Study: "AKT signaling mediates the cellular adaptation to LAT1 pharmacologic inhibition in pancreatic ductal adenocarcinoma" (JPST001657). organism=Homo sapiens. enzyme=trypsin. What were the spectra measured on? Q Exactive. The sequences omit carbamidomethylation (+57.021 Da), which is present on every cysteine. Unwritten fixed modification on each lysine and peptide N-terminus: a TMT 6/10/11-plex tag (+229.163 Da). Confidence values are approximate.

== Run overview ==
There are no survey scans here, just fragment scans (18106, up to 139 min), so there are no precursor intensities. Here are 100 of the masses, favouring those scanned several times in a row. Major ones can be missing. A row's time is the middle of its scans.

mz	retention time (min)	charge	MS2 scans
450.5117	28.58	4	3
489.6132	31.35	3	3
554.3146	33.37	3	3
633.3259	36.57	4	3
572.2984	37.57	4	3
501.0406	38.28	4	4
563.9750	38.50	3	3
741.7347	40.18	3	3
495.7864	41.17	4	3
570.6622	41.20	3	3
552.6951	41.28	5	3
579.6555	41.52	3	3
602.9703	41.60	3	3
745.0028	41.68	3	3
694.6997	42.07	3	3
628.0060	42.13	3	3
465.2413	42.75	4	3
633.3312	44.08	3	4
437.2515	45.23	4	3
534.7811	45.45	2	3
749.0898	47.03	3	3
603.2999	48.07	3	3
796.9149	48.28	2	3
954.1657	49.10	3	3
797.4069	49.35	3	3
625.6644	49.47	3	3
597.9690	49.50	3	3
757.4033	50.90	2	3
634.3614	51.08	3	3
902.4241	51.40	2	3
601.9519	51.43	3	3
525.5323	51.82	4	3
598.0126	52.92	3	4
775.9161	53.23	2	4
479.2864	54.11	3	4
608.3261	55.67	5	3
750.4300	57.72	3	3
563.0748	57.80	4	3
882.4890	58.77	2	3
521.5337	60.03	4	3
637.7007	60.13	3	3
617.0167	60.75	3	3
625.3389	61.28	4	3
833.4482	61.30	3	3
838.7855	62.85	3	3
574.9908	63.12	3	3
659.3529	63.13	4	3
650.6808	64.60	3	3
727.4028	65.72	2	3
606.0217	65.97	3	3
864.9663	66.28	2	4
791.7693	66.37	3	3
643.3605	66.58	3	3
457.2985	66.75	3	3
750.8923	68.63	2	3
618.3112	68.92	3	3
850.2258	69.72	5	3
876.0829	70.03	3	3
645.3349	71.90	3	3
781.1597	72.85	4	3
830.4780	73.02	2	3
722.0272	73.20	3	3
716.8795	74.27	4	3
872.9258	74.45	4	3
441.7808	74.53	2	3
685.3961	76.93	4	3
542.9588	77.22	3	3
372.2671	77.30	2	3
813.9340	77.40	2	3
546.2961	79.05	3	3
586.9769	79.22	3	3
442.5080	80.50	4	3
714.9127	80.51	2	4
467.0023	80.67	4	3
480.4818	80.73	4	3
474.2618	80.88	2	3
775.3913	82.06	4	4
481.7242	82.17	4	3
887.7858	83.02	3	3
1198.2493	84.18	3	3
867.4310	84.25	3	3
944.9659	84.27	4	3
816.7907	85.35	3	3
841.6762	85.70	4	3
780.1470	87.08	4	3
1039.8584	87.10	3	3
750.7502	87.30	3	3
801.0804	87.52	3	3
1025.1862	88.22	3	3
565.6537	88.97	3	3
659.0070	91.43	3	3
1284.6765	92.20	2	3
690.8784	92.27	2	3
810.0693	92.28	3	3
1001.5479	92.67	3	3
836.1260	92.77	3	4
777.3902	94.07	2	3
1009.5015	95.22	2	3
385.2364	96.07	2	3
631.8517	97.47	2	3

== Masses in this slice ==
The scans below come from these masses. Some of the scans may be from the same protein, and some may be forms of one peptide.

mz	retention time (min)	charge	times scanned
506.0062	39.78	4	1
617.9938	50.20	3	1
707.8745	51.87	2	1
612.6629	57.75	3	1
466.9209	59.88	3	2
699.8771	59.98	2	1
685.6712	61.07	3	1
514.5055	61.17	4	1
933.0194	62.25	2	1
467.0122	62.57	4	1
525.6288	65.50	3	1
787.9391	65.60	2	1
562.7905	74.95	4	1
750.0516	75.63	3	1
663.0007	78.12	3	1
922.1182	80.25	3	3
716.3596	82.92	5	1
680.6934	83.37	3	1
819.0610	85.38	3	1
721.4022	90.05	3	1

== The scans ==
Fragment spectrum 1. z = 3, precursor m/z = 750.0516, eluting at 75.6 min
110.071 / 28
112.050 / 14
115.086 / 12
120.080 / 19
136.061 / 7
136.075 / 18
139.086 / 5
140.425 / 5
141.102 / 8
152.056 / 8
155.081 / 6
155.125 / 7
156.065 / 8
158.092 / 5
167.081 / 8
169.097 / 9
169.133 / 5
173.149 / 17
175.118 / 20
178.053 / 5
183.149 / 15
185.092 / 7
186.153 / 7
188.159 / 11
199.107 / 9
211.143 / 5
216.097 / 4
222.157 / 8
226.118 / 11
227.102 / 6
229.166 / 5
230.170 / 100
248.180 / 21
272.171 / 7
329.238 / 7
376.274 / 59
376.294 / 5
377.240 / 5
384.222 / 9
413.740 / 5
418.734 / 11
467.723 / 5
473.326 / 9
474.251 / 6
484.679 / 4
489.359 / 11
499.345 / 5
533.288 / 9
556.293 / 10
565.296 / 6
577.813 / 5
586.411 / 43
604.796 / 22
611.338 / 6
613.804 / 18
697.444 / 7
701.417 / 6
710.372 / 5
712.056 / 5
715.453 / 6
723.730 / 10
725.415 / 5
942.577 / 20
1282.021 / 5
Fragment ions: y1 +K 376.274, y2 +I 489.359, y3 +P 586.411, y4 +E 715.453, y6 +LN 942.577, b1 +F 377.240, b3 +SF 611.338, b4++ +R 384.222, b5++ +S(+79.97) 467.723, y4-H2O 697.444, b5-H3PO4++ 418.734, b8-H3PO4++ 604.796, immonium F 120.080, tag ion 230.170
Best candidate: FSFRS(+79.97)QEDLNEPIK (very high)
From: CLIP-associating protein 1 (CLASP1, Q7Z460)

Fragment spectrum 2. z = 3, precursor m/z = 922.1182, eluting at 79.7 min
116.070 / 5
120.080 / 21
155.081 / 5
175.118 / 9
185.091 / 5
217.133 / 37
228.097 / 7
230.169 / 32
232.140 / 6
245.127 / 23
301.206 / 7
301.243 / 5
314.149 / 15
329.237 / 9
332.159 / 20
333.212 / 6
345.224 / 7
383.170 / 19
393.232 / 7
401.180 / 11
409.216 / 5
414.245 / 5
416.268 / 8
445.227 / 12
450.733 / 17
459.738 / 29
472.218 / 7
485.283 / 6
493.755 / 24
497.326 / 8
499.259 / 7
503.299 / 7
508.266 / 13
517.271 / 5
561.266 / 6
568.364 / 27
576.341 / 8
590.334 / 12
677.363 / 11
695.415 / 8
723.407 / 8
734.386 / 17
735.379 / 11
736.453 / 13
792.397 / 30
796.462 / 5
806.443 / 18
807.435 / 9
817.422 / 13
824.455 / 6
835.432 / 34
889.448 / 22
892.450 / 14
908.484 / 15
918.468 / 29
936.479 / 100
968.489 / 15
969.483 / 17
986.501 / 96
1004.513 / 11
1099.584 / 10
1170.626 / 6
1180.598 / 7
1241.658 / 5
Fragment ions: y1 +R 175.118, y2 +G 232.140, y3 +L 345.224, b1 +V 329.237, b2 +S 416.268, b3 +S 503.299, b4 +S 590.334, b5 +S 677.363, b6 +G 734.386, b7 +T 835.432, b8 +T 936.479, b10 +PF 1180.598, y4-H3PO4 414.245, y7-H3PO4 735.379, y8-H3PO4 792.397, y9-H3PO4++ 445.227, y10-H3PO4 986.501, y10-H3PO4++ 493.755, y11-H3PO4 1099.584, y12-H3PO4 1170.626, y13-H3PO4 1241.658, b7-H2O 817.422, b8-H2O 918.468, a1 301.243, a7 807.435, a8 908.484, p-H3PO4+++ 889.448, int(PG) 155.081, int(PF-CO) 217.133, int(PF) 245.127, int(PFS-H2O) 314.149, int(PFS) 332.159, int(PFSSAA) 561.266, immonium F 120.080, tag ion 230.169
Best candidate: VSSSSGTTPFSSAAALPPGSYAS(+79.97)LGR (very high)
From: CLIP-associating protein 1 (CLASP1, Q7Z460)

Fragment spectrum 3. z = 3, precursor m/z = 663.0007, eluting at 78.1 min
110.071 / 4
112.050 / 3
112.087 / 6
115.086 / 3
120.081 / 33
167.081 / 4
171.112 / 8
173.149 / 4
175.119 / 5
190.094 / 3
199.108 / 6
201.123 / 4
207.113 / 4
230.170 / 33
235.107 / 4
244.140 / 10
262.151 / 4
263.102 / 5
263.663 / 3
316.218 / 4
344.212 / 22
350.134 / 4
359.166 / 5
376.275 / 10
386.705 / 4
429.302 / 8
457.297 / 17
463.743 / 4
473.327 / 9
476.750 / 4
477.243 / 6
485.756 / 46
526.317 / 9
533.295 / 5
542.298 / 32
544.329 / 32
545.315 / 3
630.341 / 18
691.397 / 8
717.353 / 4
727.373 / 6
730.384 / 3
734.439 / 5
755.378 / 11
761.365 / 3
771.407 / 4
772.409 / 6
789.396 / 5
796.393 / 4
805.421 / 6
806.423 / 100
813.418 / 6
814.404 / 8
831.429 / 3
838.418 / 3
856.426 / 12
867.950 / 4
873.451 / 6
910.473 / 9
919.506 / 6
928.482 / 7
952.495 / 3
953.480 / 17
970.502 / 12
Fragment ions: y1 +R 175.119, b1 +N 344.212, b2 +L 457.297, b3 +S 544.329, b4 +F 691.397, b5 +D 806.423, b6 +I 919.506, y2-H3PO4 244.140, y3-H3PO4 359.166, y7-H3PO4 772.409, y7-H3PO4++ 386.705, y8-H3PO4 873.451, y9-H3PO4 970.502, y9-H3PO4++ 485.756, y10-H3PO4++ 542.298, b3-H2O 526.317, b5-NH3 789.396, a1 316.218, a2 429.302, p-H3PO4+++ 630.341, int(PT-CO) 171.112, int(PT) 199.108, int(LS) 201.123, int(SF-CO) 207.113, int(SF) 235.107, int(FD) 263.102, int(SFD) 350.134, immonium R-NH3 112.087, immonium F 120.081, tag ion 230.170
Best candidate: NLSFDIPTGSLRDS(+79.97)R (moderate); NLSFDIPTGS(+79.97)LRDSR (very low)
The fragments leave the site open.
From: Intermembrane lipid transfer protein VPS13D (VPS13D, Q5THJ4)

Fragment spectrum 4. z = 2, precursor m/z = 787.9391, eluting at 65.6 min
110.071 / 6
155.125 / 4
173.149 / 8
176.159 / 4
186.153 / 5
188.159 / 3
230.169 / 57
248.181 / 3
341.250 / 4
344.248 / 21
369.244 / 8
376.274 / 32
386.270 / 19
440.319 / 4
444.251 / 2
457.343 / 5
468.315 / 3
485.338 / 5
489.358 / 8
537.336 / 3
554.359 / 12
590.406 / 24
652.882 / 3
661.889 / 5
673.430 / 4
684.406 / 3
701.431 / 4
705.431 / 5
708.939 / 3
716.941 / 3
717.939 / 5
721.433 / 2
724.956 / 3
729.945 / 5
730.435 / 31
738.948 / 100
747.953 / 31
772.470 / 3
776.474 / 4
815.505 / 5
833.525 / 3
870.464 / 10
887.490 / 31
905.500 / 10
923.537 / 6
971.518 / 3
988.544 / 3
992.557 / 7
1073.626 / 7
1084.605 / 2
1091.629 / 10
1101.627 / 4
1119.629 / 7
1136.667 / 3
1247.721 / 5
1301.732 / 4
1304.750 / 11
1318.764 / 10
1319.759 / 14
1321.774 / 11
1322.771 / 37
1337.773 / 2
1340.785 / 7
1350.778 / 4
Fragment ions: y1 +K 376.274, y2 +I 489.358, y3 +T 590.406, y4 +D 705.431, y5 +A 776.474, y6 +F 923.537, b1 +R 386.270, b2 +V 485.338, y7-H3PO4 992.557, y8-H3PO4 1091.629, b2-NH3 468.315, b3-H3PO4 554.359, b4-H3PO4 701.431, b5-H3PO4 772.470, b6-H3PO4 887.490, b6-H3PO4++ 444.251, b7-H3PO4 988.544, b8-H3PO4 1101.627, a2 457.343, p-H3PO4++ 738.948, tag ion 230.169
Best candidate: RVS(+79.97)FADTIK (very high)
From: Outer kinetochore KNL1 complex subunit KNL1 (KNL1, Q8NG31)

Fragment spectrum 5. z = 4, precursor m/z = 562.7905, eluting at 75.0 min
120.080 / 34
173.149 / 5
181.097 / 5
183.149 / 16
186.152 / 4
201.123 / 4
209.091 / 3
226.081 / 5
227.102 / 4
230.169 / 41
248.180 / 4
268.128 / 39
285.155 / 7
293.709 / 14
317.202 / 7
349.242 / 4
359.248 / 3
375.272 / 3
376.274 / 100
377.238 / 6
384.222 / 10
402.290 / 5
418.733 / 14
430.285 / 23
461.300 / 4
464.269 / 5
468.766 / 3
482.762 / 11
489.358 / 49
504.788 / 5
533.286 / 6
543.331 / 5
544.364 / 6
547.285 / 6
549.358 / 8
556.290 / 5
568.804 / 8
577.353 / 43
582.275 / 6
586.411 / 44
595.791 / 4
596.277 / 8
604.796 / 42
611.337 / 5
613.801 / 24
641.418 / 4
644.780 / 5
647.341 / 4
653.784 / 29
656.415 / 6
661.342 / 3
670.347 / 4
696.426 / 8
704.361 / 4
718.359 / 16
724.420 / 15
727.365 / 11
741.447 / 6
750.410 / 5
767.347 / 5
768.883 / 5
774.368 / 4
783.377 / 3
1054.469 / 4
The same neutral mass as scan 1, in a different charge state. Recurring here: that scan's b1, b3, b4++, y1, y2 and y3.
Fragment ions: y1 +K 376.274, y2 +I 489.358, y3 +P 586.411, y3++ 293.709, b1 +F 377.238, b2 +S 464.269, b3 +F 611.337, b4++ +R 384.222, b7++ +S(+79.97)QE 596.277, b8++ +D 653.784, b10++ +LN 767.347, y1-NH3 359.248, b4-NH3 750.410, b5-H3PO4++ 418.733, b6-H3PO4++ 482.762, b7-H3PO4++ 547.285, b8-H3PO4++ 604.796, b8-H2O++ 644.780, b9-H3PO4++ 661.342, b10-H3PO4++ 718.359, a1 349.242, int(EP-H2O) 209.091, int(EP) 227.102, immonium F 120.080, tag ion 230.169
Best candidate: FSFRS(+79.97)QEDLNEPIK (very high)
From: CLIP-associating protein 1 (CLASP1, Q7Z460)

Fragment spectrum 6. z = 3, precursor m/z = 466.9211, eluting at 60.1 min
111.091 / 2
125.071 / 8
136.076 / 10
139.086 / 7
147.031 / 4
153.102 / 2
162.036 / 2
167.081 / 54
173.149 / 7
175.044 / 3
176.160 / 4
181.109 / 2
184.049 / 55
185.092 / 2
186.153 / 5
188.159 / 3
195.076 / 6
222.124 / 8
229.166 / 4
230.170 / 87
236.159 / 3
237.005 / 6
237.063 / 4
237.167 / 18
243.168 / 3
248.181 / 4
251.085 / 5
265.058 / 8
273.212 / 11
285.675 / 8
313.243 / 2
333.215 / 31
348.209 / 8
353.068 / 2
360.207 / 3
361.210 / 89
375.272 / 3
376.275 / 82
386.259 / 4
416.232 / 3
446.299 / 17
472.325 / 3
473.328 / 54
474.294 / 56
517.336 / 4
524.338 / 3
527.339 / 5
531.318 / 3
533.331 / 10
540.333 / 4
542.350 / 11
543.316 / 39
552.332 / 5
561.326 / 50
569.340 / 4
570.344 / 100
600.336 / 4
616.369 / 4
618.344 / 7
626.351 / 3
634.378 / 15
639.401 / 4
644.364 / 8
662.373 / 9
Fragment ions: y1 +K 376.275, y2 +P 473.328, y2++ 237.167, b1 +M 361.210, b2 +I 474.294, b3 +S 561.326, b4 +T 662.373, y3-H3PO4 542.350, y4-H3PO4 639.401, b3-H2O 543.316, b4-H2O 644.364, a1 333.215, a2 446.299, a3 533.331, a4 634.378, int(PS(+79.97)-CO) 237.063, int(PS(+79.97)) 265.058, tag ion 230.170
Best candidate: MISTPS(+79.97)PK (very high)
From: Nuclear cap-binding protein subunit 3 (NCBP3, Q53F19)

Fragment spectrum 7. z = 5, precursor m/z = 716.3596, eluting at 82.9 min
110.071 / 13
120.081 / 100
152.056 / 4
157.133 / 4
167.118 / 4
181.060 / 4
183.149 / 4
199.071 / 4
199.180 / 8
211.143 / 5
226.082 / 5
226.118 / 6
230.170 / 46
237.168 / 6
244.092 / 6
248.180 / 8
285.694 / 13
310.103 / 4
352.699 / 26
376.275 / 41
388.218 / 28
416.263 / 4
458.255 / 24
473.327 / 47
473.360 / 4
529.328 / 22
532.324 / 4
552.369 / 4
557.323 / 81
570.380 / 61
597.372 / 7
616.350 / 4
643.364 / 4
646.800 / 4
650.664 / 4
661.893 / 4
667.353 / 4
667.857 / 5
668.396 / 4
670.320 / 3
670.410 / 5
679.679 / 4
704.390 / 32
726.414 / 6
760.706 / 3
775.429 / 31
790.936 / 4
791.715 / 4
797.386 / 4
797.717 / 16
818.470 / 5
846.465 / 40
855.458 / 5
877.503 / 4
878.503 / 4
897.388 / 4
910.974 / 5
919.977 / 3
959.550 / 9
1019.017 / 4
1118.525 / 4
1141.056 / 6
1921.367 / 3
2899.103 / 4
Fragment ions: y1 +K 376.275, y2 +P 473.327, y2++ 237.168, y3 +P 570.380, y3++ 285.694, y6++ +EKH 597.372, y7++ +E 661.893, y8++ +E 726.414, y9++ +E 790.936, y10++ +E 855.458, y11++ +E 919.977, b3 +GGN 458.255, b4 +V 557.323, b5 +F 704.390, b6 +A 775.429, b7 +A 846.465, b8 +L 959.550, y3-H2O 552.369, y11-H2O++ 910.974, y13-H3PO4++ 1019.017, a4 529.328, a7 818.470, int(QD) 244.092, int(EEK) 616.350, immonium H 110.071, immonium F 120.081, tag ion 230.170
Best candidate: GGNVFAALIQDQS(+79.97)EEEEEEEKHPPK (very high)
From: ATP-binding cassette sub-family F member 1 (ABCF1, Q8NE71)

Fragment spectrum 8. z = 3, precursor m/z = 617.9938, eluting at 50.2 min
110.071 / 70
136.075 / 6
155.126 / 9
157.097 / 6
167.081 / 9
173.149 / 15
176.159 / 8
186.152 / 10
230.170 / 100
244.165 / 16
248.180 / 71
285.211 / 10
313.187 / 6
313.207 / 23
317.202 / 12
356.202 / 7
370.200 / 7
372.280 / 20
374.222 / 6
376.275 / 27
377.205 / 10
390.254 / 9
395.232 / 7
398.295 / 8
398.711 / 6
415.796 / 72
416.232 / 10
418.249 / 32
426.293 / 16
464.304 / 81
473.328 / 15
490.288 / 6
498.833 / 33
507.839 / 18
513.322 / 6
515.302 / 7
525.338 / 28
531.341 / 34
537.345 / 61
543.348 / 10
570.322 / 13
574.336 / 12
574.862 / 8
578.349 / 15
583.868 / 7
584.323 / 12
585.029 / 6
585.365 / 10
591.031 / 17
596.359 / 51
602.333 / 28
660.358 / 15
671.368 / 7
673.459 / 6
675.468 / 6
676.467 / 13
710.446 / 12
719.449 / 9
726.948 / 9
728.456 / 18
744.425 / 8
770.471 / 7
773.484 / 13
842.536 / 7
Fragment ions: y1 +K 376.275, y3++ +PK 415.796, b1 +M(+15.99) 377.205, b2 +I 490.288, y5-H3PO4++ 498.833, b2-CH4SO 426.293, b3-CH4SO 513.322, b4-H3PO4 660.358, tag ion 230.170
Best candidate: M(+15.99)IST(+79.97)PS(+79.97)PKK (moderate); M(+15.99)IS(+79.97)TPS(+79.97)PKK (very low)
The fragments leave the site open.
From: Nuclear cap-binding protein subunit 3 (NCBP3, Q53F19)

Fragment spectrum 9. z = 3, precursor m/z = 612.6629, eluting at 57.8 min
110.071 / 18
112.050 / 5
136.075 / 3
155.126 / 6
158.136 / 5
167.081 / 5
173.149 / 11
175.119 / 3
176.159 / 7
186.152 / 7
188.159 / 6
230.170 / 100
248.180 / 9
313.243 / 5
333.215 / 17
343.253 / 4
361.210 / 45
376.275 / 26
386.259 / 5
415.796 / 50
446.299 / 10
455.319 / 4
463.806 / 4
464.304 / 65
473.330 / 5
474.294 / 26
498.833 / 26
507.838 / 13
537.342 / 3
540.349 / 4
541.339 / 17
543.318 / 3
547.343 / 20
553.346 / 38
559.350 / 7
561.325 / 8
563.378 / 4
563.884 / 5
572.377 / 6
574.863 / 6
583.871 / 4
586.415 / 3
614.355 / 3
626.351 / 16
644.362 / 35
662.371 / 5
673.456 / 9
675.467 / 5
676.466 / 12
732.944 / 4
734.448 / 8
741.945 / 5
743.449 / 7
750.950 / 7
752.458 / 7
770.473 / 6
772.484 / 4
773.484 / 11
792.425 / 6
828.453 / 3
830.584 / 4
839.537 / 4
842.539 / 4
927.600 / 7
Compared with scan 6, the neutral mass is about 437.23 Da heavier. The peaks in common include that scan's b1, b2, b3 and y1.
Fragment ions: y1 +K 376.275, y3 +PK 830.584, y3++ 415.796, b1 +M 361.210, b2 +I 474.294, b3 +S 561.325, y5-H3PO4++ 498.833, b3-H2O 543.318, b4-H3PO4 644.362, a1 333.215, a2 446.299, tag ion 230.170
Best candidate: MIST(+79.97)PS(+79.97)PKK (very high)
From: Nuclear cap-binding protein subunit 3 (NCBP3, Q53F19)

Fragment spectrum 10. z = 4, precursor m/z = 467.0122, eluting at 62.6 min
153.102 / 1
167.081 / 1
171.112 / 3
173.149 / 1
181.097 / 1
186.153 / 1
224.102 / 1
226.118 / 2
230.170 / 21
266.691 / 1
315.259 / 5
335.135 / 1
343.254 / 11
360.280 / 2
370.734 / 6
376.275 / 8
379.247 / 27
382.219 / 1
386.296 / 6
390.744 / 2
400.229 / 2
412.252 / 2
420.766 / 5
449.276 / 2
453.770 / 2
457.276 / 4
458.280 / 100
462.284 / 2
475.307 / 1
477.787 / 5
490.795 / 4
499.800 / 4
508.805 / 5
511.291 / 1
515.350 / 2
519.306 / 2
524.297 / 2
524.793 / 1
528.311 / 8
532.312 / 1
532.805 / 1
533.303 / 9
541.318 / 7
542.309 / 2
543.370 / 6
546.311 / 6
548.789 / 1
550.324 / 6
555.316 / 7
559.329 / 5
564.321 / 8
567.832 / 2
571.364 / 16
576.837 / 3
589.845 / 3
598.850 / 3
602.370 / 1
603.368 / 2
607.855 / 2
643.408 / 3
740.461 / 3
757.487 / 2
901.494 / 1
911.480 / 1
Fragment ions: y1 +K 376.275, y2++ +R 266.691, y4 +PQ 757.487, y4++ 379.247, y7++ +GTT(+79.97) 548.789, b1 +L 343.254, b2 +D 458.280, b3 +I 571.364, y2-NH3 515.350, y3-NH3 643.408, y4-NH3 740.461, y4-NH3++ 370.734, y5-H3PO4++ 420.766, y7-H3PO4++ 499.800, y8-H3PO4++ 550.324, y9-H3PO4++ 598.850, a1 315.259, a3 543.370, int(PQ) 226.118, int(PQR) 382.219, tag ion 230.170
Best candidate: LDIPTGTT(+79.97)PQRK (high)
From: Kinesin-like protein KIF11 (KIF11, P52732)

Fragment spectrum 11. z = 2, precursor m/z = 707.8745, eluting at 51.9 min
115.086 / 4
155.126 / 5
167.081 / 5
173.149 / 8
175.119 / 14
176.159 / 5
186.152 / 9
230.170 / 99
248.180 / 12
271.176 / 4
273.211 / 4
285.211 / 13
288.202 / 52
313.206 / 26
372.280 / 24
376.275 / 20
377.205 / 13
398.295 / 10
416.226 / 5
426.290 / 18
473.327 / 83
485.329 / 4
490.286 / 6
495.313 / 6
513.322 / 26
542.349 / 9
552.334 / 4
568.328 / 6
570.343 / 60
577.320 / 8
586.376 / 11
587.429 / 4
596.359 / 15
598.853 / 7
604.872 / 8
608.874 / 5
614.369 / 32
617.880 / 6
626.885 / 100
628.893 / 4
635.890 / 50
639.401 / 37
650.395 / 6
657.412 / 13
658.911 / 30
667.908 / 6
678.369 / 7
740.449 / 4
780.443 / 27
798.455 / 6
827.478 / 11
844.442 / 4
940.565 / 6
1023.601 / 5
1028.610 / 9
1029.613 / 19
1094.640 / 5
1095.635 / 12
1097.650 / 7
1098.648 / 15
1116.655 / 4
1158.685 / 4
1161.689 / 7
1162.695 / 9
Compared with scan 6, the neutral mass is about 15.99 Da heavier. Recurring here: scan 6's y1 and y2. Moved by the same mass: scan 6's b1 to 377.205, b2 to 490.286, b3 to 577.320, b4 to 678.369.
Fragment ions: y1 +K 376.275, y2 +P 473.327, b1 +M(+15.99) 377.205, b2 +I 490.286, b3 +S 577.320, b4 +T 678.369, y3-H3PO4 542.349, y4-H3PO4 639.401, y5-H3PO4 740.449, y6-H3PO4 827.478, y7-H3PO4 940.565, b2-CH4SO 426.290, b3-CH4SO 513.322, b4-CH4SO 614.369, b6-H3PO4 844.442, tag ion 230.170
Best candidate: M(+15.99)ISTPS(+79.97)PK (high); M(+15.99)IST(+79.97)PSPK (very low)
The fragments leave the site open.
From: Nuclear cap-binding protein subunit 3 (NCBP3, Q53F19)

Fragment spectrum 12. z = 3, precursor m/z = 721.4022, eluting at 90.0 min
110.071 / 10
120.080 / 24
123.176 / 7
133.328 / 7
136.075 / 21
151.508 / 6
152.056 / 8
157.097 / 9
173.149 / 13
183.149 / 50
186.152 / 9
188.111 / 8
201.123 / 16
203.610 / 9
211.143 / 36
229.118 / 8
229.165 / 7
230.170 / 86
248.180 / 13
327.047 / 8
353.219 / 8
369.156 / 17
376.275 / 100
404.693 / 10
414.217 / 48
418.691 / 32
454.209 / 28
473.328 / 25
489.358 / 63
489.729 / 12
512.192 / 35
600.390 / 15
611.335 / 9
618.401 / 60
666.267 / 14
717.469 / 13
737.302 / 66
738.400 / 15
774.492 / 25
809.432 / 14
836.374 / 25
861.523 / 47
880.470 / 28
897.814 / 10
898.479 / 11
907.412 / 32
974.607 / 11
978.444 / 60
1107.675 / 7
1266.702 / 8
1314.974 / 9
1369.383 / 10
Fragment ions: y1 +K 376.275, y2 +I 489.358, y3 +E 618.401, y4 +V 717.469, y5 +G 774.492, y6 +S 861.523, y7 +I 974.607, b2 +DS(+79.97) 512.192, b4 +PG 666.267, b5 +A 737.302, b6 +V 836.374, b7 +A 907.412, b8 +A 978.444, y3-H2O 600.390, b2-H3PO4 414.217, b6-H3PO4 738.400, b7-H3PO4 809.432, b8-H3PO4 880.470, int(GV) 157.097, int(PL-CO) 183.149, int(IS) 201.123, int(PL) 211.143, int(VE) 229.118, int(AAPL) 353.219, tag ion 230.170
Best candidate: DS(+79.97)PGAVAAPLISGVEIK (very high)
From: Intermembrane lipid transfer protein VPS13D (VPS13D, Q5THJ4)

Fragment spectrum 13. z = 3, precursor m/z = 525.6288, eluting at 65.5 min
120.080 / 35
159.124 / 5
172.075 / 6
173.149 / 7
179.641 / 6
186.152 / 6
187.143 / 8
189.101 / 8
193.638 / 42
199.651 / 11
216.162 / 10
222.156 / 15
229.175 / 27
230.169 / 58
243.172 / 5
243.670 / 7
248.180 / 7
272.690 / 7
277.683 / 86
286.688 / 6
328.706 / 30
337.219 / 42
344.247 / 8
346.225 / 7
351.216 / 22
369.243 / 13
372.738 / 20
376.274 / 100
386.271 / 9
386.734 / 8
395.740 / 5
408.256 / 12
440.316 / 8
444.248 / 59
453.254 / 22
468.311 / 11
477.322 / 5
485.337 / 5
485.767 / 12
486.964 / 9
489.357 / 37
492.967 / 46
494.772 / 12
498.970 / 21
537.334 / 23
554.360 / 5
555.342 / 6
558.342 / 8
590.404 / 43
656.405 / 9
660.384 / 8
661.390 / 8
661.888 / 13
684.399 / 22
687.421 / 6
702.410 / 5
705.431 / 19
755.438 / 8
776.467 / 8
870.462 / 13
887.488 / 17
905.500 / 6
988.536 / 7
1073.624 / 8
Same neutral mass as scan 4, at another charge and at about the same time. Recurring here: that scan's b1, b2, y1, y2, y3, y4 and y5.
Fragment ions: y1 +K 376.274, y2 +I 489.357, y3 +T 590.404, y4 +D 705.431, y5 +A 776.467, b1 +R 386.271, b1++ 193.638, b2 +V 485.337, b2++ 243.172, y4-H2O 687.421, b2-NH3 468.311, b3-H3PO4 554.360, b3-H3PO4++ 277.683, b4-H3PO4++ 351.216, b5-H3PO4++ 386.734, b6-H3PO4 887.488, b6-H3PO4++ 444.248, b7-H3PO4 988.536, b7-H3PO4++ 494.772, p-H3PO4+++ 492.967, immonium F 120.080, tag ion 230.169
Best candidate: RVS(+79.97)FADTIK (very high)
From: Outer kinetochore KNL1 complex subunit KNL1 (KNL1, Q8NG31)

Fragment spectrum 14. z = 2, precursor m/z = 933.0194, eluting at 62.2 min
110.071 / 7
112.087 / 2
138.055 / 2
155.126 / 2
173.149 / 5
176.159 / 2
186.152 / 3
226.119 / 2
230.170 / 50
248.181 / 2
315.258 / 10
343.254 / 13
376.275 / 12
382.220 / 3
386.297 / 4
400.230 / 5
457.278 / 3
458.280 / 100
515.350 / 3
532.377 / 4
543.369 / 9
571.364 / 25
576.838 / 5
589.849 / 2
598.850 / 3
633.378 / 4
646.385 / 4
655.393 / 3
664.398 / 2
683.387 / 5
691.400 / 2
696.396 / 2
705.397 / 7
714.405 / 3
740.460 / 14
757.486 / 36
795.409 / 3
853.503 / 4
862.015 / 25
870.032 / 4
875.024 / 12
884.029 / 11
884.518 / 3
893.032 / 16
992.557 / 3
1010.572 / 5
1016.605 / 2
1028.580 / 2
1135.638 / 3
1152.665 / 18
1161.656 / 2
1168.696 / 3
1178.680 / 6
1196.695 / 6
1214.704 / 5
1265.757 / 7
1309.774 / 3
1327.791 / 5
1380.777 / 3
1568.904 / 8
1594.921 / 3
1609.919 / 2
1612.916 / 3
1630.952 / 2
The same neutral mass as scan 10, in a different charge state and at about the same time. A modification may sit on another residue here, which would move the fragments between the two sites. Shared peaks include that scan's b1, b2, b3, y1 and y4.
Fragment ions: y1 +K 376.275, y2 +R 532.377, y4 +PQ 757.486, y7 +GTT 1016.605, b1 +L 343.254, b2 +D 458.280, b3 +I 571.364, y2-NH3 515.350, y4-NH3 740.460, y9-H3PO4 1196.695, y9-H3PO4++ 598.850, y10-H3PO4 1309.774, y10-H3PO4++ 655.393, b8-H3PO4 1010.572, b11-H3PO4++ 696.396, a1 315.258, a3 543.369, p-H3PO4++ 884.029, int(PQ) 226.119, int(PQR) 382.220, immonium R-NH3 112.087, tag ion 230.170
Best candidate: LDIPT(+79.97)GTTPQRK (high); LDIPTGTT(+79.97)PQRK (very low)
The fragments leave the site open.
From: Kinesin-like protein KIF11 (KIF11, P52732)

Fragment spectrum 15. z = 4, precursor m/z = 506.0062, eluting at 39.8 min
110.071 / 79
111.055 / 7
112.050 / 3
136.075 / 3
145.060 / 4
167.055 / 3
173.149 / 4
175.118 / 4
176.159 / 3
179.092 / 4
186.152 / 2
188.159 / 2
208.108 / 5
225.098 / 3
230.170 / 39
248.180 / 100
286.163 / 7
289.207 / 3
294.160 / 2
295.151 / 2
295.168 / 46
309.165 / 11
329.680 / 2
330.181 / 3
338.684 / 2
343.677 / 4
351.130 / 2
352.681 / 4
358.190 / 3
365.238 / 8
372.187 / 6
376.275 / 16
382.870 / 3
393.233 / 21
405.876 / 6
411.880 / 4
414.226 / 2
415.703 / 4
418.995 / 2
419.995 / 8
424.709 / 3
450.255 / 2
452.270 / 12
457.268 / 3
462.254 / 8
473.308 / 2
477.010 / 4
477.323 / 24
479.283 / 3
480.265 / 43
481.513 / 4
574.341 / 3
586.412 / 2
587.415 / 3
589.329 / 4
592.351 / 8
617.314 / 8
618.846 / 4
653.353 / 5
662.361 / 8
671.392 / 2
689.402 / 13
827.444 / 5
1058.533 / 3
Fragment ions: nothing assigned
Best candidate: unknown

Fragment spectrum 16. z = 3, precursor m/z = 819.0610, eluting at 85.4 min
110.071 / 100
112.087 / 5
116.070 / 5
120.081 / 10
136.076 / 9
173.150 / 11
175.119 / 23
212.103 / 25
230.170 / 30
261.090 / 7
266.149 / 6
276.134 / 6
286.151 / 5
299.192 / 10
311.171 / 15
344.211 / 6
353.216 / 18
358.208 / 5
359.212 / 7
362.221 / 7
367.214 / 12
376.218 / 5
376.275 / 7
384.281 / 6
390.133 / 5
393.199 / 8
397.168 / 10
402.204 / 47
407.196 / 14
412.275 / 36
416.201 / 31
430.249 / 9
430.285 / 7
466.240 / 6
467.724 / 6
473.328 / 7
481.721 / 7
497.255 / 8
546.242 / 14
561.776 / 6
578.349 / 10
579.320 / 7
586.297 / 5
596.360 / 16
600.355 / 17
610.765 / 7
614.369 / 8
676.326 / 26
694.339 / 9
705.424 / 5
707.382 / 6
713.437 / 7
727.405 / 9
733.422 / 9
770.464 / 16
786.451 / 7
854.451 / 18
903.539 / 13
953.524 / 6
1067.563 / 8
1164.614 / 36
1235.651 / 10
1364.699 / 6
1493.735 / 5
Fragment ions: y1 +R 175.119, y3 +YQ 466.240, y4 +L 579.320, y5 +Q 707.382, y6 +F 854.451, y7 +V 953.524, y8 +N 1067.563, y9 +P 1164.614, y10 +A 1235.651, y11 +E 1364.699, y12 +E 1493.735, b1 +S(+79.97) 397.168, b4 +LPS 694.339, b5++ +H 416.201, b6++ +M 481.721, b7++ +E 546.242, b8++ +E 610.765, y2-NH3 286.151, b2-H3PO4 412.275, b4-H3PO4 596.360, b4-H2O 676.326, b5-H3PO4 733.422, b5-H3PO4++ 367.214, b5-H2O++ 407.196, b7-H3PO4++ 497.255, b8-H3PO4++ 561.776, int(PN) 212.103, int(ME) 261.090, int(FQ) 276.134, int(PNV) 311.171, int(MEE) 390.133, int(PNVFQ) 586.297, immonium H 110.071, immonium R-NH3 112.087, immonium F 120.081, immonium Y 136.076, tag ion 230.170
Best candidate: S(+79.97)LPSHMEEAPNVFQLYQR (very high)
From: Intermembrane lipid transfer protein VPS13D (VPS13D, Q5THJ4)

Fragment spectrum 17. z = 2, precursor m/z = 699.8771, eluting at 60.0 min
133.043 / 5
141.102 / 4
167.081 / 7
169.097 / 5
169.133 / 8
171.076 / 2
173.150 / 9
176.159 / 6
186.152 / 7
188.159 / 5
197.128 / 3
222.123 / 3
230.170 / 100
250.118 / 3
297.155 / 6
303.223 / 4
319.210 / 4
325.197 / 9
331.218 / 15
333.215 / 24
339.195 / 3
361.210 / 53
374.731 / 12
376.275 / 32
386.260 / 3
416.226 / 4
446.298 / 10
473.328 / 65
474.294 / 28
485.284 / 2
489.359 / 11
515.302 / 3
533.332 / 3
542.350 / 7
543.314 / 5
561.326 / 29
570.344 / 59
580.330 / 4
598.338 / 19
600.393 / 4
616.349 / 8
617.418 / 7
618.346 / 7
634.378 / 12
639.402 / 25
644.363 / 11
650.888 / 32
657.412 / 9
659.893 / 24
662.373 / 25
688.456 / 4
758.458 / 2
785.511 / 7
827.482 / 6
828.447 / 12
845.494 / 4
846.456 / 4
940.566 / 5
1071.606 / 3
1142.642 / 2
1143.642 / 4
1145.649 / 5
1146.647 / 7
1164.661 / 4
Same neutral mass as scan 6, in a different charge state and at about the same time. Recurring here: scan 6's b1, b2, b3, b4, y1 and y2.
Fragment ions: y1 +K 376.275, y2 +P 473.328, b1 +M 361.210, b2 +I 474.294, b3 +S 561.326, b4 +T 662.373, y3-H3PO4 542.350, y4-H3PO4 639.402, y6-H3PO4 827.482, y7-H3PO4 940.566, b3-H2O 543.314, b4-H2O 644.363, b6-H3PO4 828.447, a1 333.215, a2 446.298, a3 533.332, a4 634.378, p-H3PO4++ 650.888, tag ion 230.170
Best candidate: MISTPS(+79.97)PK (high)
From: Nuclear cap-binding protein subunit 3 (NCBP3, Q53F19)

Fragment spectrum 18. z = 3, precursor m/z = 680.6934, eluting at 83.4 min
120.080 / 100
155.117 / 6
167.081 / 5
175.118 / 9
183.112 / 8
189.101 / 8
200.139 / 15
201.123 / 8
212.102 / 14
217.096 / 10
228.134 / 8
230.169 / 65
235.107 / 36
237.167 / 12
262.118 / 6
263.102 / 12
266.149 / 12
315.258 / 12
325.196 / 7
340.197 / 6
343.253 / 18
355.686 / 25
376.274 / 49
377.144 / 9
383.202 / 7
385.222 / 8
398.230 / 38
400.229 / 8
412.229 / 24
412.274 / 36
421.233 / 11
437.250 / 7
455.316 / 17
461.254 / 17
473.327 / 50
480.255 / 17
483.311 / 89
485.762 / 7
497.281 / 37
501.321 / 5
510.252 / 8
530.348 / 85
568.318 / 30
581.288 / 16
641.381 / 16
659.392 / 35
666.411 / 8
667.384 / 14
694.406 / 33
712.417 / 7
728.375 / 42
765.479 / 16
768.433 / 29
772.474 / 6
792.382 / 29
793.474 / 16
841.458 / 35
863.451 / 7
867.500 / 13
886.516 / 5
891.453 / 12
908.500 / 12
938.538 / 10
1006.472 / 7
Fragment ions: nothing assigned
Best candidate: not identified

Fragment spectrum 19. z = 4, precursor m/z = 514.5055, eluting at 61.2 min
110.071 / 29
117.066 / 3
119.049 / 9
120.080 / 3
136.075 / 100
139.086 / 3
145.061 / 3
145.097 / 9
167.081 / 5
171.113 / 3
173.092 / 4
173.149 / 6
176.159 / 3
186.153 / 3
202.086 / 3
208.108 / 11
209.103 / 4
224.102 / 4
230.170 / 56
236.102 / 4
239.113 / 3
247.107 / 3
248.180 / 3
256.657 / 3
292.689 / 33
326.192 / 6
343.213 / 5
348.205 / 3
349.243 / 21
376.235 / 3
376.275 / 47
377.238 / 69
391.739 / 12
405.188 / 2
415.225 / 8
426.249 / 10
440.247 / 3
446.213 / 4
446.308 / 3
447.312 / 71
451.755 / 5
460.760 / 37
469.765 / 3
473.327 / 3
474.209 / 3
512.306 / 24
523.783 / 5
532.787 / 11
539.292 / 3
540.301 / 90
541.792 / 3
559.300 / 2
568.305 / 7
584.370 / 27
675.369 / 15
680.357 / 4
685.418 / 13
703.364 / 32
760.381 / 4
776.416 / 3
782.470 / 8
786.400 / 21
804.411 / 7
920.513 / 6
Fragment ions: y1 +K 376.275, y2 +A 447.312, y3 +H 584.370, y3++ 292.689, y4 +T 685.418, y4++ 343.213, y5 +P 782.470, y5++ 391.739, b1 +F 377.238, b2 +Y 540.301, b3 +Y 703.364, b4 +T 804.411, y6-H3PO4++ 426.249, y7-H3PO4++ 469.765, y9-H3PO4++ 541.792, b4-H2O 786.400, a1 349.243, a2 512.306, a3 675.369, a4 776.416, int(GS-CO) 117.066, int(GS) 145.061, int(TA-CO) 145.097, int(TA) 173.092, int(HA) 209.103, int(TH) 239.113, immonium H 110.071, immonium F 120.080, immonium Y 136.075, tag ion 230.170
Best candidate: FYYTAGSSS(+79.97)PTHAK (high)
From: Claudin-11 (CLDN11, O75508)

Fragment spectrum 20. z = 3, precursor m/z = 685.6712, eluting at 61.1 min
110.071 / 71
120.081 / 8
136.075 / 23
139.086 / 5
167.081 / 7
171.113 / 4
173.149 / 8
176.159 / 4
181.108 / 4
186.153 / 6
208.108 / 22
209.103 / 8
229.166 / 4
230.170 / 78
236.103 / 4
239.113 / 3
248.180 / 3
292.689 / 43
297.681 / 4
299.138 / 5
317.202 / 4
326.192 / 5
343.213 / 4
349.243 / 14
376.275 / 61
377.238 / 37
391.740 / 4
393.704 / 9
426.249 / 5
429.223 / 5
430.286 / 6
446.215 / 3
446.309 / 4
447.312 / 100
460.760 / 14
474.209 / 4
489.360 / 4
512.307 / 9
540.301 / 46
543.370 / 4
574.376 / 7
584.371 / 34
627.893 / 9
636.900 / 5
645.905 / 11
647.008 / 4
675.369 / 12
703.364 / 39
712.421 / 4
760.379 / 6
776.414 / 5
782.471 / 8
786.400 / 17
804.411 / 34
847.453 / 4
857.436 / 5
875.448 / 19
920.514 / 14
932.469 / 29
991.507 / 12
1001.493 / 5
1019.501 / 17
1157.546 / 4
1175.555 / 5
Same neutral mass as scan 19, at another charge and at about the same time. The peaks in common include that scan's b4, y1, y2, y3, y3++, y4++, y5 and y5++.
Fragment ions: y1 +K 376.275, y2 +A 447.312, y3 +H 584.371, y3++ 292.689, y4++ +T 343.213, y5 +P 782.471, y5++ 391.740, b1 +F 377.238, b2 +Y 540.301, b3 +Y 703.364, b4 +T 804.411, b5 +A 875.448, b6 +G 932.469, b7 +S 1019.501, y2-NH3 430.286, y6-H3PO4++ 426.249, b4-H2O 786.400, b5-H2O 857.436, b7-H2O 1001.493, b9-H3PO4 1175.555, a1 349.243, a2 512.307, a3 675.369, a4 776.414, a5 847.453, a7 991.507, int(HA-CO) 181.108, int(HA) 209.103, int(TH) 239.113, immonium H 110.071, immonium F 120.081, immonium Y 136.075, tag ion 230.170
Best candidate: FYYTAGSSS(+79.97)PTHAK (high)
From: Claudin-11 (CLDN11, O75508)

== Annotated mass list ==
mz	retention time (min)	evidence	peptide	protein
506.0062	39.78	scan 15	not assigned	-
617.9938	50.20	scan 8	M(+15.99)IST(+79.97)PS(+79.97)PKK (site uncertain)	NCBP3
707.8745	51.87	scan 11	M(+15.99)ISTPS(+79.97)PK (site uncertain)	NCBP3
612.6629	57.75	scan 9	MIST(+79.97)PS(+79.97)PKK	NCBP3
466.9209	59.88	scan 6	MISTPS(+79.97)PK	NCBP3
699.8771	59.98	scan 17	MISTPS(+79.97)PK	NCBP3
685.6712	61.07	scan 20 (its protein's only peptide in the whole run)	FYYTAGSSS(+79.97)PTHAK	CLDN11 (rests on one peptide)
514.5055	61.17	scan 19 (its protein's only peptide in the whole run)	FYYTAGSSS(+79.97)PTHAK	CLDN11 (rests on one peptide)
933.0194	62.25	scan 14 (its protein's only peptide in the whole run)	LDIPT(+79.97)GTTPQRK (site uncertain)	KIF11 (rests on one peptide)
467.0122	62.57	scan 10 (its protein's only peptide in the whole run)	LDIPTGTT(+79.97)PQRK	KIF11 (rests on one peptide)
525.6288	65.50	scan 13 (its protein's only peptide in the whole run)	RVS(+79.97)FADTIK	KNL1 (rests on one peptide)
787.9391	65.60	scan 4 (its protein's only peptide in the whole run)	RVS(+79.97)FADTIK	KNL1 (rests on one peptide)
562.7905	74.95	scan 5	FSFRS(+79.97)QEDLNEPIK	CLASP1
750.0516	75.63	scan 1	FSFRS(+79.97)QEDLNEPIK	CLASP1
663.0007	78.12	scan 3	NLSFDIPTGSLRDS(+79.97)R (site uncertain)	VPS13D
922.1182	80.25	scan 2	VSSSSGTTPFSSAAALPPGSYAS(+79.97)LGR	CLASP1
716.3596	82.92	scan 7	GGNVFAALIQDQS(+79.97)EEEEEEEKHPPK	ABCF1
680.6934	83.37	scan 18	not assigned	-
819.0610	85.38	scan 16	S(+79.97)LPSHMEEAPNVFQLYQR	VPS13D
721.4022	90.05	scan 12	DS(+79.97)PGAVAAPLISGVEIK	VPS13D

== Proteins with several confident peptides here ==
- Scans 1, 2 and 5: 2 peptides of CLIP-associating protein 1 (CLASP1, Q7Z460). These scans cover residues 614-639 and 1192-1205 of its 1538 residues.
- Scans 3, 12 and 16: 3 peptides of Intermembrane lipid transfer protein VPS13D (VPS13D, Q5THJ4). These scans cover residues 1025-1039, 1724-1741 and 2691-2707 of its 4388 residues.
- Scans 6, 8, 9, 11 and 17: 2 peptides of Nuclear cap-binding protein subunit 3 (NCBP3, Q53F19). These scans cover residues 410-418 of its 620 residues.